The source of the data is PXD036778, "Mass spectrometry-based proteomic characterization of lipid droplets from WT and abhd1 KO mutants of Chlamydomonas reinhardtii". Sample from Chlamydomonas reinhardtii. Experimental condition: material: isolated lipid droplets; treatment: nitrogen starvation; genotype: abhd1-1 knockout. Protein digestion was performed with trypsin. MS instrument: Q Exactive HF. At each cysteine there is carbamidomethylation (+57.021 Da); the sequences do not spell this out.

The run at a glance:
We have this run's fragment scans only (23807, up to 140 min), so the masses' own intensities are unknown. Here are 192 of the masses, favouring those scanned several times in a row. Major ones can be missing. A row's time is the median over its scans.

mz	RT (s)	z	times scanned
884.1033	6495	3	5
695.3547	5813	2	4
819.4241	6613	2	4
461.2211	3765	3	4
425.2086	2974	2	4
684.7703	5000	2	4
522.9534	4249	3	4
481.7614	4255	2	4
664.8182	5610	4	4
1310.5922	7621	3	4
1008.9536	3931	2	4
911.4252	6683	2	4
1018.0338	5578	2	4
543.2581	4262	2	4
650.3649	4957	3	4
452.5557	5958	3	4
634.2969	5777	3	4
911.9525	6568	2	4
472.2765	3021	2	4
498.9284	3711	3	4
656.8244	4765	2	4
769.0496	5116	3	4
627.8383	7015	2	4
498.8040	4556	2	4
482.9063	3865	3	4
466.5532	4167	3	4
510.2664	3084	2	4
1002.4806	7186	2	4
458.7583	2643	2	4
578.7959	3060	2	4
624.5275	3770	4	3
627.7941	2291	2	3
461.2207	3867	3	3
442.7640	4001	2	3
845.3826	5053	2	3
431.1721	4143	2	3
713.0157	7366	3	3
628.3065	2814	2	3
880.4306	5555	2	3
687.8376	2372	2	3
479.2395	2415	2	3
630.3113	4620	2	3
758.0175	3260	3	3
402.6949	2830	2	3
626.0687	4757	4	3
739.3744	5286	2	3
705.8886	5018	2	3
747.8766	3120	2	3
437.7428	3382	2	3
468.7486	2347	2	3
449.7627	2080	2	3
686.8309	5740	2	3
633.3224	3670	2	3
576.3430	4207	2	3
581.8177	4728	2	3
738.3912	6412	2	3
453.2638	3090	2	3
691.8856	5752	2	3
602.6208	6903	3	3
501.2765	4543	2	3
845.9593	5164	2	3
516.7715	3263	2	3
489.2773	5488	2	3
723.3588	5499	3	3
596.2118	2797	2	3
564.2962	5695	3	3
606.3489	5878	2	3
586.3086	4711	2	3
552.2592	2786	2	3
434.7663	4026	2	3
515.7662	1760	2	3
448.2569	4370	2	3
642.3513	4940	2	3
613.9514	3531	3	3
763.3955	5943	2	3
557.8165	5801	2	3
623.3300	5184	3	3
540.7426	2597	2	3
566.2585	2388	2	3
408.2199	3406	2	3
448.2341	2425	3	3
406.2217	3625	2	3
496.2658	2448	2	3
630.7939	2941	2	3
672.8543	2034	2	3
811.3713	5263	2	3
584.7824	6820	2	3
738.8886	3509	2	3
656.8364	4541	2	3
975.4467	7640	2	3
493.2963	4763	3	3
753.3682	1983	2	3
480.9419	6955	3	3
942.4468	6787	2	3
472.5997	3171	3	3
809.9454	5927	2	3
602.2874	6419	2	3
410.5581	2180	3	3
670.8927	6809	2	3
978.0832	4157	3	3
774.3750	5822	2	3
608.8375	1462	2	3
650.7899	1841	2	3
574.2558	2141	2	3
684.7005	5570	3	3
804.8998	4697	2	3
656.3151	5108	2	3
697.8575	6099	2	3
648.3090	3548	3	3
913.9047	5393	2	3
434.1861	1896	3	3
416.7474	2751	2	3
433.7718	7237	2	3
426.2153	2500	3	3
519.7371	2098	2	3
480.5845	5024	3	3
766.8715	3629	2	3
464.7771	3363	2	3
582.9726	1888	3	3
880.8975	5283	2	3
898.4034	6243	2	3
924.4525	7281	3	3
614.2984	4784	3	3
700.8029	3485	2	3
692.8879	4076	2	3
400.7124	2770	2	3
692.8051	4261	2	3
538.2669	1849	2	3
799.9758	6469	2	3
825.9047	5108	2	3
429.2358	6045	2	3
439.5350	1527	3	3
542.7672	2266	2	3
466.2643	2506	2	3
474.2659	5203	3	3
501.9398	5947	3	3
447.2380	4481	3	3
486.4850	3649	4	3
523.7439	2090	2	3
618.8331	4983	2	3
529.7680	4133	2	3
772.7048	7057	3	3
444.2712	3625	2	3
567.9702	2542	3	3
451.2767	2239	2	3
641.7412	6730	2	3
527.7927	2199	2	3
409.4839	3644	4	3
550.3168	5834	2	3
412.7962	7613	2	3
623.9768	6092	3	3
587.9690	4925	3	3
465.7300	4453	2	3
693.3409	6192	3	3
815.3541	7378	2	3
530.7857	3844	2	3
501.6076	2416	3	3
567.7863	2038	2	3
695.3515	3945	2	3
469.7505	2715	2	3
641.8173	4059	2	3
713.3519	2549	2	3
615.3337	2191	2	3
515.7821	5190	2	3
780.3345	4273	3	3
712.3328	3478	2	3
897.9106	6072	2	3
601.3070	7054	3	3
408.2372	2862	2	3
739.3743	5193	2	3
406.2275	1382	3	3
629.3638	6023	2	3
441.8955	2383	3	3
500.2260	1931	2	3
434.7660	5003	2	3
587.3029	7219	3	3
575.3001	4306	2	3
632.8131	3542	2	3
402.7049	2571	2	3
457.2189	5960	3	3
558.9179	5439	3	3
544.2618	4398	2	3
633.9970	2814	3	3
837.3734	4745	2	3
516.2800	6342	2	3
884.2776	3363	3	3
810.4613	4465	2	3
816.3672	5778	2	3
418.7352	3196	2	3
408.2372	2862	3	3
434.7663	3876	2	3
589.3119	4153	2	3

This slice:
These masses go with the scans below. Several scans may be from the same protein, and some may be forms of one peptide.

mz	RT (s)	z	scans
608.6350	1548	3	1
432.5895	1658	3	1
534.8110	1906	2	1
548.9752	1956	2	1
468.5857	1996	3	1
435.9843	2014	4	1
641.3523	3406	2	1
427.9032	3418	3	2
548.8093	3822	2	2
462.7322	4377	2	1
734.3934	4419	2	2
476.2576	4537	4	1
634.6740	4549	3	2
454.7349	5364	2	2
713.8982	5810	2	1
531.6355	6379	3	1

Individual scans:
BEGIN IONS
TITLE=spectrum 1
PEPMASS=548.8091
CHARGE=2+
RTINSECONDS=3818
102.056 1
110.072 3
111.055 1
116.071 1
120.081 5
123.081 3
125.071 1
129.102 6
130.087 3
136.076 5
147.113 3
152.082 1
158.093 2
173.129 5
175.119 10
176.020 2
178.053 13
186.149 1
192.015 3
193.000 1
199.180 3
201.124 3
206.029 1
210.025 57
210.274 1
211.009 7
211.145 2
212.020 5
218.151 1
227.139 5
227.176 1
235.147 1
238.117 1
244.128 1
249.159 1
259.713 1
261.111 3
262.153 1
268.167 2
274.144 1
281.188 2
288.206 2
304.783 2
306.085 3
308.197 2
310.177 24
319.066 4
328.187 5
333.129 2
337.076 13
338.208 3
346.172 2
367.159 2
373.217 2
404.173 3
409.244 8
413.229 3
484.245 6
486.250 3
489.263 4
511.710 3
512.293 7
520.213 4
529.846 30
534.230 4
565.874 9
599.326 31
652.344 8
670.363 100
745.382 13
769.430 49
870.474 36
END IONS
Ion assignments: immonium H = 110.07, y1-NH3 = 158.09, internal-VT-CO = 173.13, y1 = 175.12, internal-VT = 201.12, b2 = 227.14, b3-H2O = 310.18, b3 = 328.19, b4-H2O = 409.24, y3 = 413.23, y4 = 512.29, y5 = 599.33, y6 = 670.36, y7 = 769.43, y8 = 870.47
Candidate sequences:
* [Formyl]-VVTVASVTHR (85%)
From: Uncharacterized protein (CHLRE_16g685400v5, A8ISA5)

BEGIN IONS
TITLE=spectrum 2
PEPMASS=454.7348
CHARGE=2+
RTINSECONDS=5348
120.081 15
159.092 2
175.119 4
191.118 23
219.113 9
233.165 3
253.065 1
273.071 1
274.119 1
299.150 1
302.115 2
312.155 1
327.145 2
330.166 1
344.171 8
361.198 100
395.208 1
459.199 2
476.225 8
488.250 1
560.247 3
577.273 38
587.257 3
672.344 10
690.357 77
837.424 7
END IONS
Ion assignments: immonium F = 120.08, immonium W = 159.09, y1 = 175.12, a2 = 191.12, b2 = 219.11, internal-DW-CO = 274.12, internal-DW = 302.12, internal-LTD-H2O = 312.16, internal-LTD = 330.17, y2-NH3 = 344.17, y2 = 361.20, y3-NH3 = 459.20, y3 = 476.23, y4-NH3 = 560.25, y4 = 577.27, y5-H2O = 672.34, y5 = 690.36, y6 = 837.42
Candidate sequences:
* AFLTDWR (99%)
From: Uncharacterized protein (CHLRE_16g685400v5, A8ISA5)

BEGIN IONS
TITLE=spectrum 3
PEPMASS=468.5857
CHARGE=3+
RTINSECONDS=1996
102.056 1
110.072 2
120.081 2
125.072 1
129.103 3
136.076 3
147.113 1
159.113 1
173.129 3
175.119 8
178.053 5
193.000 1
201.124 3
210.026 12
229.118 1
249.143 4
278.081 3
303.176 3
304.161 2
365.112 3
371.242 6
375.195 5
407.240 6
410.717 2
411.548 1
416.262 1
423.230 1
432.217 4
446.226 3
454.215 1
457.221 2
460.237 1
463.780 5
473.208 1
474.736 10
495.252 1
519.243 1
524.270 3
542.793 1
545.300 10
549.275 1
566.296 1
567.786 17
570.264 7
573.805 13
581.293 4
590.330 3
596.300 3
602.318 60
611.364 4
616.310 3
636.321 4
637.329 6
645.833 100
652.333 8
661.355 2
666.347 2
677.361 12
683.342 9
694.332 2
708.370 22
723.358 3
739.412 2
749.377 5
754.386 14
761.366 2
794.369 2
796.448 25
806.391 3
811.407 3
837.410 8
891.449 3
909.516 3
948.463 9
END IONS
Ion assignments: a2 = 173.13, y1 = 175.12, b2 = 201.12, internal-GGM[Dioxidation] = 278.08, internal-SGGM[Dioxidation] = 365.11, y3 = 371.24, y8^2+ = 407.24, y9^2+ = 463.78, y10^2+ = 545.30, y11^2+ = 573.81, y12^2+ = 602.32, y5-NH3 = 611.36, y13^2+ = 645.83, y8-NH3 = 796.45
Candidate sequences:
* LSGGM[Dioxidation]LGGATRPVR (90%)
From: Uncharacterized protein (CHLRE_16g685400v5, A8ISA5)

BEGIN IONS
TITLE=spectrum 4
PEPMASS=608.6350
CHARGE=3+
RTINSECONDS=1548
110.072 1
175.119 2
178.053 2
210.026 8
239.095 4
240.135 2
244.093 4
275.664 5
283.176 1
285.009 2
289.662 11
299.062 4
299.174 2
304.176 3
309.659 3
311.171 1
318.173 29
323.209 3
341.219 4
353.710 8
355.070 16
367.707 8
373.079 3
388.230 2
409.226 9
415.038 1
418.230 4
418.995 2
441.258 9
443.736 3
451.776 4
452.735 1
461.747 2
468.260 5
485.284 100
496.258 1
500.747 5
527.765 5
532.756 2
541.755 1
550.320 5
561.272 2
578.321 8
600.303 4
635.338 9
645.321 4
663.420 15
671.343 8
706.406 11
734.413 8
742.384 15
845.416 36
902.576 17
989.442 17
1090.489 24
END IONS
Ion assignments: immonium H = 110.07, y1 = 175.12, b5^2+ = 289.66, b6-NH3^2+ = 309.66, internal-PGGV = 311.17, b6^2+ = 318.17, b7^2+ = 367.71, y4 = 388.23, b8-H2O^2+ = 409.23, b8^2+ = 418.23, b4 = 441.26, b9^2+ = 461.75, y5-NH3 = 468.26, y5 = 485.28, b10-H2O^2+ = 532.76, b10^2+ = 541.76, a5 = 550.32, b5 = 578.32, y6 = 600.30, b6 = 635.34, y7 = 671.34, a7 = 706.41, b7 = 734.41, y8 = 742.38, y10 = 989.44, y11 = 1090.49
Candidate sequences:
* RLGNHGVTSCAADPGGVR (99%)
From: Uncharacterized protein (CHLRE_16g685400v5, A8ISA5)

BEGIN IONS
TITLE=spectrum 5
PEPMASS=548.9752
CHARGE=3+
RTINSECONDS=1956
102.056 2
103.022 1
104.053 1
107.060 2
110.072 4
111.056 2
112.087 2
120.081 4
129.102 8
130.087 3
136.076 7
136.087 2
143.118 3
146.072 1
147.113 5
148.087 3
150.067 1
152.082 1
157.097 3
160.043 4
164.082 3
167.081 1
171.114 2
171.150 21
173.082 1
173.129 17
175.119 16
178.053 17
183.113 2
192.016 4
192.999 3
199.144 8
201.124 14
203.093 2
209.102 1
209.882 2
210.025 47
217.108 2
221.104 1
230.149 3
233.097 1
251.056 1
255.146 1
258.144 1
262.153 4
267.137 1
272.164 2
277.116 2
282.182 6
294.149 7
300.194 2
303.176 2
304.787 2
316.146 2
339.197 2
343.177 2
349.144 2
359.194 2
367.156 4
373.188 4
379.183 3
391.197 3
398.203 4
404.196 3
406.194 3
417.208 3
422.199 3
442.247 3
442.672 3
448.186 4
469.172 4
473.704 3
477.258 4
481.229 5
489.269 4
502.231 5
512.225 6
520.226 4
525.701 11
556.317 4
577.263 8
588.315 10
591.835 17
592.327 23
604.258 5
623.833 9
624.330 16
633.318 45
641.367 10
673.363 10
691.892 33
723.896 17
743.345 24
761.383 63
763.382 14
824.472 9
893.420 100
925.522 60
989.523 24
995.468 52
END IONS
Ion assignments: immonium M = 104.05, immonium H = 110.07, immonium R-NH3 = 112.09, y1-H2O = 129.10, y1-NH3 = 130.09, y1 = 147.11, a2 = 171.15, b2 = 199.14, y2-CH4SO = 230.15, b3-H2O = 282.18, y2 = 294.15, b3 = 300.19, y10-CH4SO^2+ = 556.32, y10^2+ = 588.32, y11-CH4SO^2+ = 591.84, y11^2+ = 623.83, y12-CH4SO^2+ = 641.37, y12^2+ = 673.36, y13-CH4SO^2+ = 691.89, y13^2+ = 723.90, y7-CH4SO = 824.47, y8-CH4SO = 925.52, y8 = 989.52
Candidate sequences:
* VVTVASVTHRTTVM[Oxidation]K (90%)
From: Uncharacterized protein (CHLRE_16g685400v5, A8ISA5)

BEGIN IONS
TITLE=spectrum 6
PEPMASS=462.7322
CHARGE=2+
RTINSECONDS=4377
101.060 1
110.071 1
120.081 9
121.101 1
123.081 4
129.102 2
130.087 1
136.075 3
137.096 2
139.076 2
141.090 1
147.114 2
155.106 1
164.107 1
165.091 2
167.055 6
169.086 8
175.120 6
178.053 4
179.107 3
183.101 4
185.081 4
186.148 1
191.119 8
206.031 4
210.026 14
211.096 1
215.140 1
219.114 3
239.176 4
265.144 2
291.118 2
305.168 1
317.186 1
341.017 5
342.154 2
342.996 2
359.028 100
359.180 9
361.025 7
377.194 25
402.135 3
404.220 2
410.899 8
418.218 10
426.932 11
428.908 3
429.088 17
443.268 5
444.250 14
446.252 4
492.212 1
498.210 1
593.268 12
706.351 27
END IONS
Compared with scan 2, this peptide measures about 15.99 Da heavier. Shared peaks include scan 2's b2 and y1. Shifted by that mass: scan 2's y2 to 377.19, y4 to 593.27, y5 to 706.35.
Ion assignments: immonium F = 120.08, y1 = 175.12, a2 = 191.12, b2 = 219.11, y2-H2O = 359.18, y2 = 377.19, y4 = 593.27, y5 = 706.35
Candidate sequences:
* AFLTDW[Oxidation]R (90%)
From: Uncharacterized protein (CHLRE_16g685400v5, A8ISA5)

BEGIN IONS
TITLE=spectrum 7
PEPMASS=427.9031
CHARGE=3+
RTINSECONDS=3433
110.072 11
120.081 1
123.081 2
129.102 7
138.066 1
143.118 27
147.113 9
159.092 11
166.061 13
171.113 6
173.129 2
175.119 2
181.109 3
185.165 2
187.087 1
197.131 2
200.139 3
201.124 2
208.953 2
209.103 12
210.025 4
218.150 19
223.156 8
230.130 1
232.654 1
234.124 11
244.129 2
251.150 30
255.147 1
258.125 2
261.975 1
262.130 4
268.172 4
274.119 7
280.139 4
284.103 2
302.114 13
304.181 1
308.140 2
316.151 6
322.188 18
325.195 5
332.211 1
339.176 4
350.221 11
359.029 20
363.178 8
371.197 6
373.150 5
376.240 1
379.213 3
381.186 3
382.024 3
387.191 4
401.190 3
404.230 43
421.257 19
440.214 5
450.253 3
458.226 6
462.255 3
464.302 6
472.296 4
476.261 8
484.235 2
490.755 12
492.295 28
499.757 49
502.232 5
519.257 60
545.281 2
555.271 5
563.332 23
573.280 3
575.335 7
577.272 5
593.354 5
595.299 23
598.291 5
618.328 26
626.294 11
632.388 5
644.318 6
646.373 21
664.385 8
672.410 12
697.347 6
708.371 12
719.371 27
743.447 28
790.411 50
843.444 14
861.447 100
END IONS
Ion assignments: immonium H = 110.07, y1-H2O = 129.10, a2 = 143.12, y1 = 147.11, immonium W = 159.09, b2 = 171.11, internal-HA-CO = 181.11, y2-H2O = 200.14, y2-NH3 = 201.12, internal-HA = 209.10, y2 = 218.15, internal-IH-CO = 223.16, internal-WA-CO = 230.13, internal-AAT = 244.13, internal-IH = 251.15, internal-WA = 258.13, internal-DW-CO = 274.12, internal-HAA = 280.14, internal-DW = 302.11, internal-TVD = 316.15, internal-IHA = 322.19, internal-VIH = 350.22, internal-DWA = 373.15, internal-HAAT = 381.19, y7-NH3^2+ = 387.19, y3 = 404.23, b4 = 421.26, a5 = 464.30, y9-H2O^2+ = 490.76, b5 = 492.30, y9^2+ = 499.76, y4-NH3 = 502.23, y4 = 519.26, b6 = 563.33, y5 = 618.33, b7-H2O = 646.37, b7 = 664.39, y6 = 719.37, y7 = 790.41, y8-H2O = 843.44, y8 = 861.45
Candidate sequences:
* AVIHAATVDWAK (99%)
From: Uncharacterized protein (CHLRE_16g685400v5, A8ISA5)

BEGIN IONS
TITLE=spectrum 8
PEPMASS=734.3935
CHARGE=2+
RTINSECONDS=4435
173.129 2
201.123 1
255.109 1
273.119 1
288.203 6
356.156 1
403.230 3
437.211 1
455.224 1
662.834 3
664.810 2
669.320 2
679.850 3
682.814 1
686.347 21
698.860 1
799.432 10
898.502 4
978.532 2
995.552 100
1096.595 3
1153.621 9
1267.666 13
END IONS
Ion assignments: a2 = 173.13, b2 = 201.12, internal-NGT-H2O = 255.11, internal-NGT = 273.12, y2 = 288.20, y3 = 403.23, b5-H2O = 455.22, y6-NH3 = 669.32, y6 = 686.35, y7 = 799.43, y8 = 898.50, y9-NH3 = 978.53, y9 = 995.55, y10 = 1096.60, y11 = 1153.62, y12 = 1267.67
Candidate sequences:
* TVNGTPVLPADDLR (99%)
From: Uncharacterized protein (CHLRE_16g685400v5, A8ISA5)

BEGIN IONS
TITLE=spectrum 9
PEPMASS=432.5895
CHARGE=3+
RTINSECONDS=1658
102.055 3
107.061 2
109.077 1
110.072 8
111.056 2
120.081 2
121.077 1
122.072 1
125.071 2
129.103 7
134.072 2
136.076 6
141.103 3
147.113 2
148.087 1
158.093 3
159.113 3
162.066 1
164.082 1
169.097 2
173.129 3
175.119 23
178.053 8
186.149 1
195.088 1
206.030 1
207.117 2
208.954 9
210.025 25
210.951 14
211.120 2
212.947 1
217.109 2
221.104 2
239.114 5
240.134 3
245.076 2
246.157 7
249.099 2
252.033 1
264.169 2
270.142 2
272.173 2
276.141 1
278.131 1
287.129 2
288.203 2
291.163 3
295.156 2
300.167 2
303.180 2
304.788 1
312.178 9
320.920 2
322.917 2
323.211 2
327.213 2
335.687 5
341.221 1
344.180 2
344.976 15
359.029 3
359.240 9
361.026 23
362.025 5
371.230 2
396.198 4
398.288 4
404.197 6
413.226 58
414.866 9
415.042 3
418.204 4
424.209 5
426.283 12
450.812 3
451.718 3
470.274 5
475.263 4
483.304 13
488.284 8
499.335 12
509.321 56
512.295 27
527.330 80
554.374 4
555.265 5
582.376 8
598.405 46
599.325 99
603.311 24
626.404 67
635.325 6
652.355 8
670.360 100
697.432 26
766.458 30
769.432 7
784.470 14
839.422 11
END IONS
Relative to scan 1, this peptide measures about 199.14 Da heavier. Recurring here: that scan's y1, y3, y4, y5, y6 and y7. Moved by the same mass: that scan's b2 to 426.28 (b4 here), b3 to 527.33 (b5 here).
Ion assignments: immonium H = 110.07, y1-NH3 = 158.09, y1 = 175.12, y3^2+ = 207.12, b2-NH3 = 211.12, internal-TH-H2O = 221.10, internal-TH = 239.11, b5^2+ = 264.17, y5-H2O^2+ = 291.16, y2-NH3 = 295.16, y5^2+ = 300.17, y2 = 312.18, b3 = 327.21, y6^2+ = 335.69, internal-VTVA = 371.23, y3-NH3 = 396.20, a4 = 398.29, y3 = 413.23, b4 = 426.28, a5 = 499.34, b5-H2O = 509.32, y4 = 512.30, b5 = 527.33, a6 = 598.41, y5 = 599.33, b6 = 626.40, y6-H2O = 652.36, y6 = 670.36, b7 = 697.43, b8-H2O = 766.46, y7 = 769.43, b8 = 784.47
Candidate sequences:
* ARVVTVASVTHR (99%)
From: Uncharacterized protein (CHLRE_16g685400v5, A8ISA5)

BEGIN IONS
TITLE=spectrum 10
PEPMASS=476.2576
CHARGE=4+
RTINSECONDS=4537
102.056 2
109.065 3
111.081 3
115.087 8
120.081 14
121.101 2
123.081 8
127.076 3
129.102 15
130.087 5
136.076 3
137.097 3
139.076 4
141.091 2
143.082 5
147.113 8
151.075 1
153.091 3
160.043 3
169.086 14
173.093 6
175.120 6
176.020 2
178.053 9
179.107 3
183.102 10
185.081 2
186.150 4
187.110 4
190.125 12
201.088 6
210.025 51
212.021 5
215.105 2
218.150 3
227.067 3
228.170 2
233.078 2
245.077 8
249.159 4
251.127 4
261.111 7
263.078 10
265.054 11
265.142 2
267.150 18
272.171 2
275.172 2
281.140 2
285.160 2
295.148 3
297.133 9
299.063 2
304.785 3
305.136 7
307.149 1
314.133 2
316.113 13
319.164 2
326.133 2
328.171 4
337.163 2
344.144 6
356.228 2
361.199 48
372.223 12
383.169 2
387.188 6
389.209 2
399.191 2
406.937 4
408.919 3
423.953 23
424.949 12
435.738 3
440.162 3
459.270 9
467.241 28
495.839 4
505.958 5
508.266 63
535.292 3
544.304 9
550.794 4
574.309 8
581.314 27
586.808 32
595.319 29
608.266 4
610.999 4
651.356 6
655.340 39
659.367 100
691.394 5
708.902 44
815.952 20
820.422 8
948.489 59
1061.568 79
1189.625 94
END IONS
Ion assignments: immonium E = 102.06, a2 = 115.09, y1-H2O = 129.10, y1-NH3 = 130.09, immonium Y = 136.08, b2 = 143.08, y1 = 147.11, internal-AE-CO = 173.09, internal-AE = 201.09, internal-DV = 215.11, y2 = 218.15, internal-ED-H2O = 227.07, internal-VK = 228.17, internal-ED = 245.08, y3 = 275.17, internal-AED = 316.11, internal-EDV-H2O = 326.13, internal-EDV = 344.14, internal-VKQ = 356.23, y4 = 372.22, y13^3+ = 505.96, y5 = 535.29, y14^3+ = 544.30, y10-NH3^2+ = 586.81, y10^2+ = 595.32, y16^3+ = 611.00, y11^2+ = 659.37, y6 = 691.39, y12^2+ = 708.90, y14^2+ = 815.95, y7 = 820.42, y8 = 948.49, y9 = 1061.57, y10 = 1189.63
Candidate sequences:
* AAEDVVKQIQERYPGAK (99%)
From: Uncharacterized protein (CHLRE_16g685400v5, A8ISA5)

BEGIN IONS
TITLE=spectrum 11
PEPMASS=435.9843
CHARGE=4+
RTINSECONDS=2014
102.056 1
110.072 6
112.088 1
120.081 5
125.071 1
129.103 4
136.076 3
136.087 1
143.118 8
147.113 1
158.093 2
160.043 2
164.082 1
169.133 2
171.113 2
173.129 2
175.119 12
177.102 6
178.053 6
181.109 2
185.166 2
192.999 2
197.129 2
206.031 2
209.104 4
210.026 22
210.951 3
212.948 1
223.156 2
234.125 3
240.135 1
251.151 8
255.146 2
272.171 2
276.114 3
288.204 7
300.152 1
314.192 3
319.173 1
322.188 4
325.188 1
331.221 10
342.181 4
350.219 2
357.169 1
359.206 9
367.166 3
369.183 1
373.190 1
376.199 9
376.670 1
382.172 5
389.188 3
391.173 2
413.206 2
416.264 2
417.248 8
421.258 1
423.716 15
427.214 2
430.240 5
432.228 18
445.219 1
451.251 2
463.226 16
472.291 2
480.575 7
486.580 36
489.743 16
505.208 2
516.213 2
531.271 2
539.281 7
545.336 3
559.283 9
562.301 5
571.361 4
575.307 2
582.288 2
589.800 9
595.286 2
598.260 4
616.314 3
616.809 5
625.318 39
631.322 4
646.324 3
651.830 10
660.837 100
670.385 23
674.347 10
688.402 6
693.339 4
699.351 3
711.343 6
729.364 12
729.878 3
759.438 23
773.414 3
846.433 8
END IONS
Against scan 7, the neutral mass is about 459.22 Da heavier. The peaks in common include scan 7's b2 and b4. Moved by the same mass, divided by the ion's charge: scan 7's y9^2+ to 729.36 (y12^2+ here).
Ion assignments: immonium H = 110.07, immonium R-NH3 = 112.09, a2 = 143.12, y1-NH3 = 158.09, b2 = 171.11, y1 = 175.12, internal-HA-CO = 181.11, internal-HA = 209.10, internal-IH-CO = 223.16, internal-IH = 251.15, y2-NH3 = 314.19, internal-IHA = 322.19, y2 = 331.22, internal-VIH = 350.22, b4 = 421.26, y6-NH3^2+ = 423.72, y6^2+ = 432.23, y12^3+ = 486.58, y7^2+ = 489.74, y8^2+ = 539.28, y9^2+ = 589.80, y10-H2O^2+ = 616.31, y10-NH3^2+ = 616.81, y10^2+ = 625.32, y11-H2O^2+ = 651.83, y11^2+ = 660.84, y12^2+ = 729.36
Candidate sequences:
* AVIHAATVDW[Dioxidation]AKDRR (85%)
From: Uncharacterized protein (CHLRE_16g685400v5, A8ISA5)

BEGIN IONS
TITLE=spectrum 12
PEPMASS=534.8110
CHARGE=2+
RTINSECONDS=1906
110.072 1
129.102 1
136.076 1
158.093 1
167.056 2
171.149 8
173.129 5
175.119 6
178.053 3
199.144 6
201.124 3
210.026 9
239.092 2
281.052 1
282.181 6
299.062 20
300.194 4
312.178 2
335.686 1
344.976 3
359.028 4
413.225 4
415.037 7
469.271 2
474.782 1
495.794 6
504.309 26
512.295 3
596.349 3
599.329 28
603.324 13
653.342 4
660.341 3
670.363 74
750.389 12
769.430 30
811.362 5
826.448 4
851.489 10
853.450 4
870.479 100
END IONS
Against scan 1, this peptide measures about 28.00 Da lighter. Shared peaks include scan 1's y1, y3, y4, y5, y6, y7 and y8. Shifted by that mass: scan 1's b2 to 199.14, b3 to 300.19.
Ion assignments: immonium H = 110.07, y1-NH3 = 158.09, a2 = 171.15, internal-VT-CO = 173.13, y1 = 175.12, b2 = 199.14, internal-VT = 201.12, b3-H2O = 282.18, b3 = 300.19, y2 = 312.18, y6^2+ = 335.69, y3 = 413.23, y4 = 512.30, y5 = 599.33, y6-NH3 = 653.34, y6 = 670.36, y7 = 769.43, y8-NH3 = 853.45, y8 = 870.48
Candidate sequences:
* VVTVASVTHR (99%)
From: Uncharacterized protein (CHLRE_16g685400v5, A8ISA5)

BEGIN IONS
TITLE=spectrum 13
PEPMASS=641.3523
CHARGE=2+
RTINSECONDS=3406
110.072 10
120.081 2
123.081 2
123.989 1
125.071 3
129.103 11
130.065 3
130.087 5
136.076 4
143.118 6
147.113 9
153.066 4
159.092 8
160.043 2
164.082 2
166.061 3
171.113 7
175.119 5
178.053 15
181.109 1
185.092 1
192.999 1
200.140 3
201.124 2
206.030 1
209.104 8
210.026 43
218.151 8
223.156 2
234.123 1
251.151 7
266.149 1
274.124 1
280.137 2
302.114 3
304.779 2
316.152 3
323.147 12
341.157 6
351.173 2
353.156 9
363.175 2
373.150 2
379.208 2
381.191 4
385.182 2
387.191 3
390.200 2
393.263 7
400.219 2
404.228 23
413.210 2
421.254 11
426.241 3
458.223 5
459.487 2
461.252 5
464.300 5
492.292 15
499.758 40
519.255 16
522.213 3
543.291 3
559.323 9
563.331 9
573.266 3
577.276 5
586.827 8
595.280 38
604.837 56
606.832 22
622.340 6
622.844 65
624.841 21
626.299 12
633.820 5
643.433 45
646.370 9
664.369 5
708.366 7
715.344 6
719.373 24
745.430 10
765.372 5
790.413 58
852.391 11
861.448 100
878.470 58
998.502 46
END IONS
Same neutral mass as scan 7, at another charge and at about the same time. Shared peaks include scan 7's y1, y2, y3, y4, y6, y7, y8 and y9^2+.
Ion assignments: immonium H = 110.07, y1-H2O = 129.10, y1-NH3 = 130.09, a2 = 143.12, y1 = 147.11, immonium W = 159.09, b2 = 171.11, internal-HA-CO = 181.11, y2-H2O = 200.14, y2-NH3 = 201.12, internal-HA = 209.10, y2 = 218.15, internal-IH-CO = 223.16, internal-IH = 251.15, internal-DW = 302.11, internal-TVD = 316.15, internal-DWA = 373.15, internal-HAAT = 381.19, y7-NH3^2+ = 387.19, a4 = 393.26, y3 = 404.23, b4 = 421.25, a5 = 464.30, b5 = 492.29, y9^2+ = 499.76, y4 = 519.26, b6 = 563.33, b7-H2O = 646.37, b7 = 664.37, y6 = 719.37, b8-H2O = 745.43, y7 = 790.41, y8 = 861.45, b9 = 878.47, y9 = 998.50
Candidate sequences:
* AVIHAATVDWAK (99%)
From: Uncharacterized protein (CHLRE_16g685400v5, A8ISA5)

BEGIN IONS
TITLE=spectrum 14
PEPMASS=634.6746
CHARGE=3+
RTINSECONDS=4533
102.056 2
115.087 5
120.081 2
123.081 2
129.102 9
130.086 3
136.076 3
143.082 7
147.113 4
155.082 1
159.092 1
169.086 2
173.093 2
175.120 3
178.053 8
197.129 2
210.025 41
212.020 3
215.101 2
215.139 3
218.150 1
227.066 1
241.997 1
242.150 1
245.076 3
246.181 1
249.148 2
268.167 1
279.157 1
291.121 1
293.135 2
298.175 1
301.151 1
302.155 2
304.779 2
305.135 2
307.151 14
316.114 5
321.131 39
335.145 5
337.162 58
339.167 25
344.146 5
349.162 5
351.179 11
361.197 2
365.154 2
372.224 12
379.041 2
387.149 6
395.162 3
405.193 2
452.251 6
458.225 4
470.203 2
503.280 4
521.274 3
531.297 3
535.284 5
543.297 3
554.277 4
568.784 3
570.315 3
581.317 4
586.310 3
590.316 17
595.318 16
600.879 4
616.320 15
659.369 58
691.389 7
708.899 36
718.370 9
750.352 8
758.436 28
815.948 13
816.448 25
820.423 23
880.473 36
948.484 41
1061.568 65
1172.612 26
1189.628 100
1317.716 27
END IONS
Same neutral mass as scan 10, at another charge and at about the same time. Recurring here: that scan's y7, y8, y9, y10, y10^2+, y11^2+, y12^2+ and y14^2+.
Ion assignments: immonium E = 102.06, a2 = 115.09, y1-H2O = 129.10, y1-NH3 = 130.09, immonium Y = 136.08, b2 = 143.08, y1 = 147.11, internal-PG = 155.08, internal-DV = 215.10, y2 = 218.15, internal-ED-H2O = 227.07, internal-QI = 242.15, internal-ED = 245.08, internal-AED = 316.11, internal-EDV = 344.15, y4 = 372.22, b4 = 387.15, y9^2+ = 531.30, y5 = 535.28, y10-H2O^2+ = 586.31, y10^2+ = 595.32, y11^2+ = 659.37, y6 = 691.39, y12^2+ = 708.90, y13^2+ = 758.44, y14^2+ = 815.95, y14^2+ iso1 = 816.45, y7 = 820.42, y15^2+ = 880.47, y8 = 948.48, y9 = 1061.57, y10-NH3 = 1172.61, y10 = 1189.63, y11 = 1317.72
Candidate sequences:
* AAEDVVKQIQERYPGAK (99%)
From: Uncharacterized protein (CHLRE_16g685400v5, A8ISA5)

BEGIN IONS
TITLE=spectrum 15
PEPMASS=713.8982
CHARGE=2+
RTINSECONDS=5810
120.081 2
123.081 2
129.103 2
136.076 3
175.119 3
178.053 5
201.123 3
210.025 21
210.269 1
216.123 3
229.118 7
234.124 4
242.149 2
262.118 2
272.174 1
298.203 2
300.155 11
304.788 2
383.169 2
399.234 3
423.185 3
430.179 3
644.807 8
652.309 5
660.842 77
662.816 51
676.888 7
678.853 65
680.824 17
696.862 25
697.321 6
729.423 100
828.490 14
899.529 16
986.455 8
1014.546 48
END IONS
Ion assignments: y1 = 175.12, a2 = 201.12, b2 = 229.12, b3 = 300.16, y7 = 729.42, y8 = 828.49, y9 = 899.53, y10 = 1014.55
Candidate sequences:
* VEALDAVPTVSGLR (99%)
From: AB hydrolase-1 domain-containing protein (CHLRE_01g010550v5, A0A2K3E5E2)

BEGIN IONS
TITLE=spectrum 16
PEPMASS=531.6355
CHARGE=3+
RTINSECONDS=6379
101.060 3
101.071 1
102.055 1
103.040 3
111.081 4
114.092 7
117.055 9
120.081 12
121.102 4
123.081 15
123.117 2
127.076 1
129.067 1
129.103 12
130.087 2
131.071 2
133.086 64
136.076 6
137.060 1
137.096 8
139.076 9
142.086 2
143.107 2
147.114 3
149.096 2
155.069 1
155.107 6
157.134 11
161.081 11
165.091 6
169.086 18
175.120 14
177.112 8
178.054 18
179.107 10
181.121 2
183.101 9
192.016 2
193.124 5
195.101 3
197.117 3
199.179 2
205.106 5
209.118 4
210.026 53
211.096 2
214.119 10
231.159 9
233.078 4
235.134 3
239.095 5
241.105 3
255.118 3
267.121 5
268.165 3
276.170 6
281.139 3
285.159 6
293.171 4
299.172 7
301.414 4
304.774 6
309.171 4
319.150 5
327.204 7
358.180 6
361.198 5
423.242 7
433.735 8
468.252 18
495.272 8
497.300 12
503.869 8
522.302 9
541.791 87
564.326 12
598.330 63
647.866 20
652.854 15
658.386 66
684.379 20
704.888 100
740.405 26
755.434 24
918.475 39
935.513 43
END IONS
Ion assignments: immonium Q = 101.07, immonium E = 102.06, immonium F = 120.08, immonium Y = 136.08, a2 = 157.13, y1 = 175.12, internal-NV = 214.12, b3 = 299.17, internal-NVL = 327.20, y7^2+ = 468.25, y8^2+ = 541.79, y9^2+ = 598.33, y10^2+ = 647.87, b6 = 658.39, y5-NH3 = 684.38, y11^2+ = 704.89, y12^2+ = 740.41, y7-NH3 = 918.48, y7 = 935.51
Candidate sequences:
* LANVLFAYELQRR (99%)
From: Uncharacterized protein (CHLRE_16g685400v5, A8ISA5)

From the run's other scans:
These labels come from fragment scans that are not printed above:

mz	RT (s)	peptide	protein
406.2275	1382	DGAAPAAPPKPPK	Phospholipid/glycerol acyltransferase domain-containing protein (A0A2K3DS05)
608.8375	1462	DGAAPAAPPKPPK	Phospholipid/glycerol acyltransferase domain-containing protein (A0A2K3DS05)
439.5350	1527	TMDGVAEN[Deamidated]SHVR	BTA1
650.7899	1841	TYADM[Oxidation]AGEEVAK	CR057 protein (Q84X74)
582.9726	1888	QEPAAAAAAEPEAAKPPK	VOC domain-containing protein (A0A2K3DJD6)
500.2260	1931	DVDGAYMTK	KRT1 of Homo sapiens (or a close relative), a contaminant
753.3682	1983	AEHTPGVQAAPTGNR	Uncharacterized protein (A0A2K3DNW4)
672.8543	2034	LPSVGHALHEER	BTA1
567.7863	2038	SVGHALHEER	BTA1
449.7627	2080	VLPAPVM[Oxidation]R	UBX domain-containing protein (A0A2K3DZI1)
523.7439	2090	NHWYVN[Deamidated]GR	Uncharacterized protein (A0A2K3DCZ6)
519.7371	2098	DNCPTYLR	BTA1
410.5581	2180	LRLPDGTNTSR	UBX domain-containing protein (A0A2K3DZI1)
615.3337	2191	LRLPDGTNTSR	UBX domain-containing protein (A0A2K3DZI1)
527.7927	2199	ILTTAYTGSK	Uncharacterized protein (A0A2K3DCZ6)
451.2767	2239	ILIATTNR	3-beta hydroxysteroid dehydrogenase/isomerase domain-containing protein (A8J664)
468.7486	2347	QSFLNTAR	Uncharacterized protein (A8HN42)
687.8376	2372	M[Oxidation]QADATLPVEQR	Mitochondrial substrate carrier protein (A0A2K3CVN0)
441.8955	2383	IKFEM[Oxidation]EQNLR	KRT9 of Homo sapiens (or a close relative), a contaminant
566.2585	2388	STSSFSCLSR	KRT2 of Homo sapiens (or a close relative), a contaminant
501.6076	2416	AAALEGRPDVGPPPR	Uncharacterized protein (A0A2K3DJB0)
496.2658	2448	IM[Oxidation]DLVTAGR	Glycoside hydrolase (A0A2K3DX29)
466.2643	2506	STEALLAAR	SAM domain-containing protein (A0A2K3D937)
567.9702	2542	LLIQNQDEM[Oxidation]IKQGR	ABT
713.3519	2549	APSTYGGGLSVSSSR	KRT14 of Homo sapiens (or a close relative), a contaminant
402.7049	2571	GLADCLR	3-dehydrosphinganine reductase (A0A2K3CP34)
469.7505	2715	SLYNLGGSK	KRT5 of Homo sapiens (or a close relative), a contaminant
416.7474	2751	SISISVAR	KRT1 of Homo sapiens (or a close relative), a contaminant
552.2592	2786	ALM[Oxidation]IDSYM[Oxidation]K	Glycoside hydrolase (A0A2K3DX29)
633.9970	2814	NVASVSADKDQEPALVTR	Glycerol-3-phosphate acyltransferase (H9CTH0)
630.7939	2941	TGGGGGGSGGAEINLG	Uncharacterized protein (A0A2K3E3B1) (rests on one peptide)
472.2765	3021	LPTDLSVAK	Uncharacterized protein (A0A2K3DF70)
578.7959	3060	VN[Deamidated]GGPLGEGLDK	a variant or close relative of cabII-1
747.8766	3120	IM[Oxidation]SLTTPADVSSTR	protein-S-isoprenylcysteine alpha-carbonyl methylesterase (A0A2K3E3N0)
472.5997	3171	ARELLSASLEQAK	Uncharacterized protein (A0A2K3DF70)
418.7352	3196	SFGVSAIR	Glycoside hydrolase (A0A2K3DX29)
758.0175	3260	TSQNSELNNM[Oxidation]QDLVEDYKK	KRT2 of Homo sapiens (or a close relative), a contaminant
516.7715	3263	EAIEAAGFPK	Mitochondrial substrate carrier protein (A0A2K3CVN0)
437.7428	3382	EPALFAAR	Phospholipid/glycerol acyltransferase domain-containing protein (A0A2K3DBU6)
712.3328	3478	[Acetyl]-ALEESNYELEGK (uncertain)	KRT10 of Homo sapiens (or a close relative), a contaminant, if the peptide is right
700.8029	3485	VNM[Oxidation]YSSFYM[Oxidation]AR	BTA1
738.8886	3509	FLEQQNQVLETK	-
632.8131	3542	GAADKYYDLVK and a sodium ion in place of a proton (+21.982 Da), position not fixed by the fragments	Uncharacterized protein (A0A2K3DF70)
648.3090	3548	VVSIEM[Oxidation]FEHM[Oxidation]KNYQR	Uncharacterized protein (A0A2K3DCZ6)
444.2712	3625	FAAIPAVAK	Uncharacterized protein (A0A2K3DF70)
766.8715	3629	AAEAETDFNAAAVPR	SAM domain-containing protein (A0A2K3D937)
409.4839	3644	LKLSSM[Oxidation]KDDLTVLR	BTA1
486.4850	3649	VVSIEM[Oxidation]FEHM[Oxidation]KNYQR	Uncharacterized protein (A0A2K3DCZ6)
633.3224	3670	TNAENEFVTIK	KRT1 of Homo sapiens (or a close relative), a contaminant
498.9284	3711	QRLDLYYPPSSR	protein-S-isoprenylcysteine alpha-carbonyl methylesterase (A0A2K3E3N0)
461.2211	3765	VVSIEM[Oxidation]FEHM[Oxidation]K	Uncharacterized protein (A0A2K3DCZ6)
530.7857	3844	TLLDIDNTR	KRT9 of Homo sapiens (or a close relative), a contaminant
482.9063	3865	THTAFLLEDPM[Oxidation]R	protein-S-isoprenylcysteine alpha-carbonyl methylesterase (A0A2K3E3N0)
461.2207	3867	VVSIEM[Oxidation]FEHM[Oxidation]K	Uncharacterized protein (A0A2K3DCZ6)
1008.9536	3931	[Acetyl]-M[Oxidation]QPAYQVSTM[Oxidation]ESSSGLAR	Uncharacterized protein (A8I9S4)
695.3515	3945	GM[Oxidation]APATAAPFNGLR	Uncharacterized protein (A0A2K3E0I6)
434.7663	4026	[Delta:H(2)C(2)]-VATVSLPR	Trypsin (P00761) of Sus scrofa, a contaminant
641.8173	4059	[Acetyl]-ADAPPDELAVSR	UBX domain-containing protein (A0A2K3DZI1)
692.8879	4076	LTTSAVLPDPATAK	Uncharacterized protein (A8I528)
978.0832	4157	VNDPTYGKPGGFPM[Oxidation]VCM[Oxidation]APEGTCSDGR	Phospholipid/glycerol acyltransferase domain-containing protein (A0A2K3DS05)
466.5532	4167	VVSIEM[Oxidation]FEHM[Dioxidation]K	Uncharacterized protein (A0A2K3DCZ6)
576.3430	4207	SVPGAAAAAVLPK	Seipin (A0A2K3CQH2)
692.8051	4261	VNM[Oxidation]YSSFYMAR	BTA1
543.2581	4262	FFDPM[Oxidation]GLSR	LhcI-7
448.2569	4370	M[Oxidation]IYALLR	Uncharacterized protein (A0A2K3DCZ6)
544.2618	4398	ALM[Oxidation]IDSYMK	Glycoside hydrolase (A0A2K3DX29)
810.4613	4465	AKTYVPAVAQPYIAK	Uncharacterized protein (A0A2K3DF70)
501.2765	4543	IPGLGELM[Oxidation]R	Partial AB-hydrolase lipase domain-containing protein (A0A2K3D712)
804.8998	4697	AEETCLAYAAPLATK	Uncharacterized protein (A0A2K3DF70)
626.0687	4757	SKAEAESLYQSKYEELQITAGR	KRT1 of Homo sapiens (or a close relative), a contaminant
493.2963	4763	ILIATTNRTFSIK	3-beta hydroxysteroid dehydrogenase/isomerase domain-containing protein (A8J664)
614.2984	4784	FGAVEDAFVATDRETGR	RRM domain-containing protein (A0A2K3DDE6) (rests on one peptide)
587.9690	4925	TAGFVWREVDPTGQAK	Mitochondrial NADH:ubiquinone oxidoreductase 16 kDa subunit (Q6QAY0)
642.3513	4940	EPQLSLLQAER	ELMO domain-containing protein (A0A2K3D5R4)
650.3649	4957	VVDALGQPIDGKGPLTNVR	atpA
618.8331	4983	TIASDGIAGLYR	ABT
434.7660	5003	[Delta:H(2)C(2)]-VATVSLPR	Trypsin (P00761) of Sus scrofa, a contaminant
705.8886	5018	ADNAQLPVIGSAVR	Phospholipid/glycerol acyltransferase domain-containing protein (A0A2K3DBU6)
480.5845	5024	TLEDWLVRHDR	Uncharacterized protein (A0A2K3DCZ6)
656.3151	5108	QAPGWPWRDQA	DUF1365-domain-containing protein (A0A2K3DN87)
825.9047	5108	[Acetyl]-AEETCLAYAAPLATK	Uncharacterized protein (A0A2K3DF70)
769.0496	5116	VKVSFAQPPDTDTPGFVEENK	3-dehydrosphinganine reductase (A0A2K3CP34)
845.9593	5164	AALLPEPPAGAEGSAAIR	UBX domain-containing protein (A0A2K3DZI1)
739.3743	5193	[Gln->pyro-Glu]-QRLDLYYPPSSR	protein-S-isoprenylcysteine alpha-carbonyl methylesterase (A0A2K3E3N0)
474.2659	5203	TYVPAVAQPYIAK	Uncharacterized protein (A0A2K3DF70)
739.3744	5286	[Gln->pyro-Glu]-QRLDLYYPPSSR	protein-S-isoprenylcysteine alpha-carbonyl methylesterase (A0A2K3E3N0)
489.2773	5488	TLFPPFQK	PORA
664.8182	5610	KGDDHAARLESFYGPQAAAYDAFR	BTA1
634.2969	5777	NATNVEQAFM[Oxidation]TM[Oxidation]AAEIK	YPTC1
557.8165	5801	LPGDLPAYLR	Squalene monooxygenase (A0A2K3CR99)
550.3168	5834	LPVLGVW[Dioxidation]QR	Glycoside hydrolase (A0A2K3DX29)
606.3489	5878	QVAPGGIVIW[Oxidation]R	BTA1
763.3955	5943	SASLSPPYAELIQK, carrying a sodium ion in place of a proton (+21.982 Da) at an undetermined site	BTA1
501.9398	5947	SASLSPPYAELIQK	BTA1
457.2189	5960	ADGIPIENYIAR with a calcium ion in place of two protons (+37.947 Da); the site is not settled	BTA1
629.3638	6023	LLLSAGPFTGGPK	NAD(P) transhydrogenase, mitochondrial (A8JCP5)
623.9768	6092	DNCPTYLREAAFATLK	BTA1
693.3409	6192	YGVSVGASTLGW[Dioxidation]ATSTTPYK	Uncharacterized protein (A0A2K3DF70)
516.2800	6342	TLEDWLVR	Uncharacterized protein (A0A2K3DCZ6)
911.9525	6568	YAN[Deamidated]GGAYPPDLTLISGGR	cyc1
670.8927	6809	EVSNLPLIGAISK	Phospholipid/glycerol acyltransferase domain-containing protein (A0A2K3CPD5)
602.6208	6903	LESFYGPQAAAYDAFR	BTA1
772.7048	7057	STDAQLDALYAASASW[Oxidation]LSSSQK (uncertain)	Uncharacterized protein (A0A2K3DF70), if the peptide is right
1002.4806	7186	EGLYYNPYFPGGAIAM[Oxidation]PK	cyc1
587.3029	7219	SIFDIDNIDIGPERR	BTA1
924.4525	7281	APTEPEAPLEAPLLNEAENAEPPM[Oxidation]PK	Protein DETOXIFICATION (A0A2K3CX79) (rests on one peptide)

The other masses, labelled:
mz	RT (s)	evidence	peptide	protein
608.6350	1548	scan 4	RLGNHGVTSCAADPGGVR	Uncharacterized protein (A8ISA5)
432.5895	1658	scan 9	ARVVTVASVTHR	Uncharacterized protein (A8ISA5)
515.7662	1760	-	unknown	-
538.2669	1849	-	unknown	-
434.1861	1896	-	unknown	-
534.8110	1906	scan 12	VVTVASVTHR	Uncharacterized protein (A8ISA5)
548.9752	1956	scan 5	VVTVASVTHRTTVM[Oxidation]K	Uncharacterized protein (A8ISA5)
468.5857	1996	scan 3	LSGGM[Dioxidation]LGGATRPVR	Uncharacterized protein (A8ISA5)
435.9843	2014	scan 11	AVIHAATVDW[Dioxidation]AKDRR	Uncharacterized protein (A8ISA5)
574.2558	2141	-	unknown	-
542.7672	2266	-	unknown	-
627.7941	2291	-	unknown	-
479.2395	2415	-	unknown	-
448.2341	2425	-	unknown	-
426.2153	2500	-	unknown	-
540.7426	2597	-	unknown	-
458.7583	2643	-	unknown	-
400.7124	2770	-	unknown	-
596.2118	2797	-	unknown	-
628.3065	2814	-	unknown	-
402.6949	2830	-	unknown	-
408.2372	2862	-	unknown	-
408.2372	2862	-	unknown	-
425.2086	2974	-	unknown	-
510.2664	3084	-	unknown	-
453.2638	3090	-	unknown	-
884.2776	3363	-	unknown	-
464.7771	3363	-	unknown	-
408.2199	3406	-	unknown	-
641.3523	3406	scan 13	AVIHAATVDWAK	Uncharacterized protein (A8ISA5)
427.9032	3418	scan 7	AVIHAATVDWAK	Uncharacterized protein (A8ISA5)
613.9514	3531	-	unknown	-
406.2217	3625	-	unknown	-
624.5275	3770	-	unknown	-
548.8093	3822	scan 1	[Formyl]-VVTVASVTHR	Uncharacterized protein (A8ISA5)
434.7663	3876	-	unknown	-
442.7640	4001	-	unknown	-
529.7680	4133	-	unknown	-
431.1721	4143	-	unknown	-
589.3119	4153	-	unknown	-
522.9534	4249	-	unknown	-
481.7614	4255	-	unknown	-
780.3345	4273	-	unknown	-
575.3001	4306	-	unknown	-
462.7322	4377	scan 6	AFLTDW[Oxidation]R	Uncharacterized protein (A8ISA5)
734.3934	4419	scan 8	TVNGTPVLPADDLR	Uncharacterized protein (A8ISA5)
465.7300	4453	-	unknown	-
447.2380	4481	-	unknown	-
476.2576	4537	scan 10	AAEDVVKQIQERYPGAK	Uncharacterized protein (A8ISA5)
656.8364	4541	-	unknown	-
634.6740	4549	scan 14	AAEDVVKQIQERYPGAK	Uncharacterized protein (A8ISA5)
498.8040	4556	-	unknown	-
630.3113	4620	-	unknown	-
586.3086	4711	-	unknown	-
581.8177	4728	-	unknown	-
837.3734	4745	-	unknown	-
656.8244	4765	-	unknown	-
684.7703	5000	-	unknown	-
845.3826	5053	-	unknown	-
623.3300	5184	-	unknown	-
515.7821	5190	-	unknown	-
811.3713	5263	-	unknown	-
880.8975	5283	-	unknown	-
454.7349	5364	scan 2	AFLTDWR	Uncharacterized protein (A8ISA5)
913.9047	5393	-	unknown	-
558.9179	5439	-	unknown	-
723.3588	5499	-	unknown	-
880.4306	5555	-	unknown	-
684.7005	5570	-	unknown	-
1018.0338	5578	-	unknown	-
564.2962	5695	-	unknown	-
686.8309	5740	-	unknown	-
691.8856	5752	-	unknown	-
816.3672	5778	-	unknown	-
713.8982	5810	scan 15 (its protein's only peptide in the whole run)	VEALDAVPTVSGLR	AB hydrolase-1 domain-containing protein (A0A2K3E5E2) (rests on one peptide)
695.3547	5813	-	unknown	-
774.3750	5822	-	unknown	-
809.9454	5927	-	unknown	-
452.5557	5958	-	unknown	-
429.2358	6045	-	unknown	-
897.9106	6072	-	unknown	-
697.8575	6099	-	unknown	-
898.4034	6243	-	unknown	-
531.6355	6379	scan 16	LANVLFAYELQRR	Uncharacterized protein (A8ISA5)
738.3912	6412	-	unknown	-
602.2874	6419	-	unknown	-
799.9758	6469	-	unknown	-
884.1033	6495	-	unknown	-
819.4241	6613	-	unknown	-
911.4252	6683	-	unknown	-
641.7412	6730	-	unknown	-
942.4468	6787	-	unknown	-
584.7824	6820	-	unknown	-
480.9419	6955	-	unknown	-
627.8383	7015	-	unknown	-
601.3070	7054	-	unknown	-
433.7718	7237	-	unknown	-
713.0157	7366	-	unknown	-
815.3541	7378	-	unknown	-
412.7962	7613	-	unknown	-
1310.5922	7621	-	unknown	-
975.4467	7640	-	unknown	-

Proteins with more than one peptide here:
- Scans 1, 2, 3, 4, 5, 6, 7, 8, 9, 10, 11, 12, 13, 14 and 16: 11 peptides of Uncharacterized protein (CHLRE_16g685400v5, A8ISA5). These scans cover residues 44-60, 137-153, 157-163, 172-201, 233-261 and 312-325 of its 355 residues.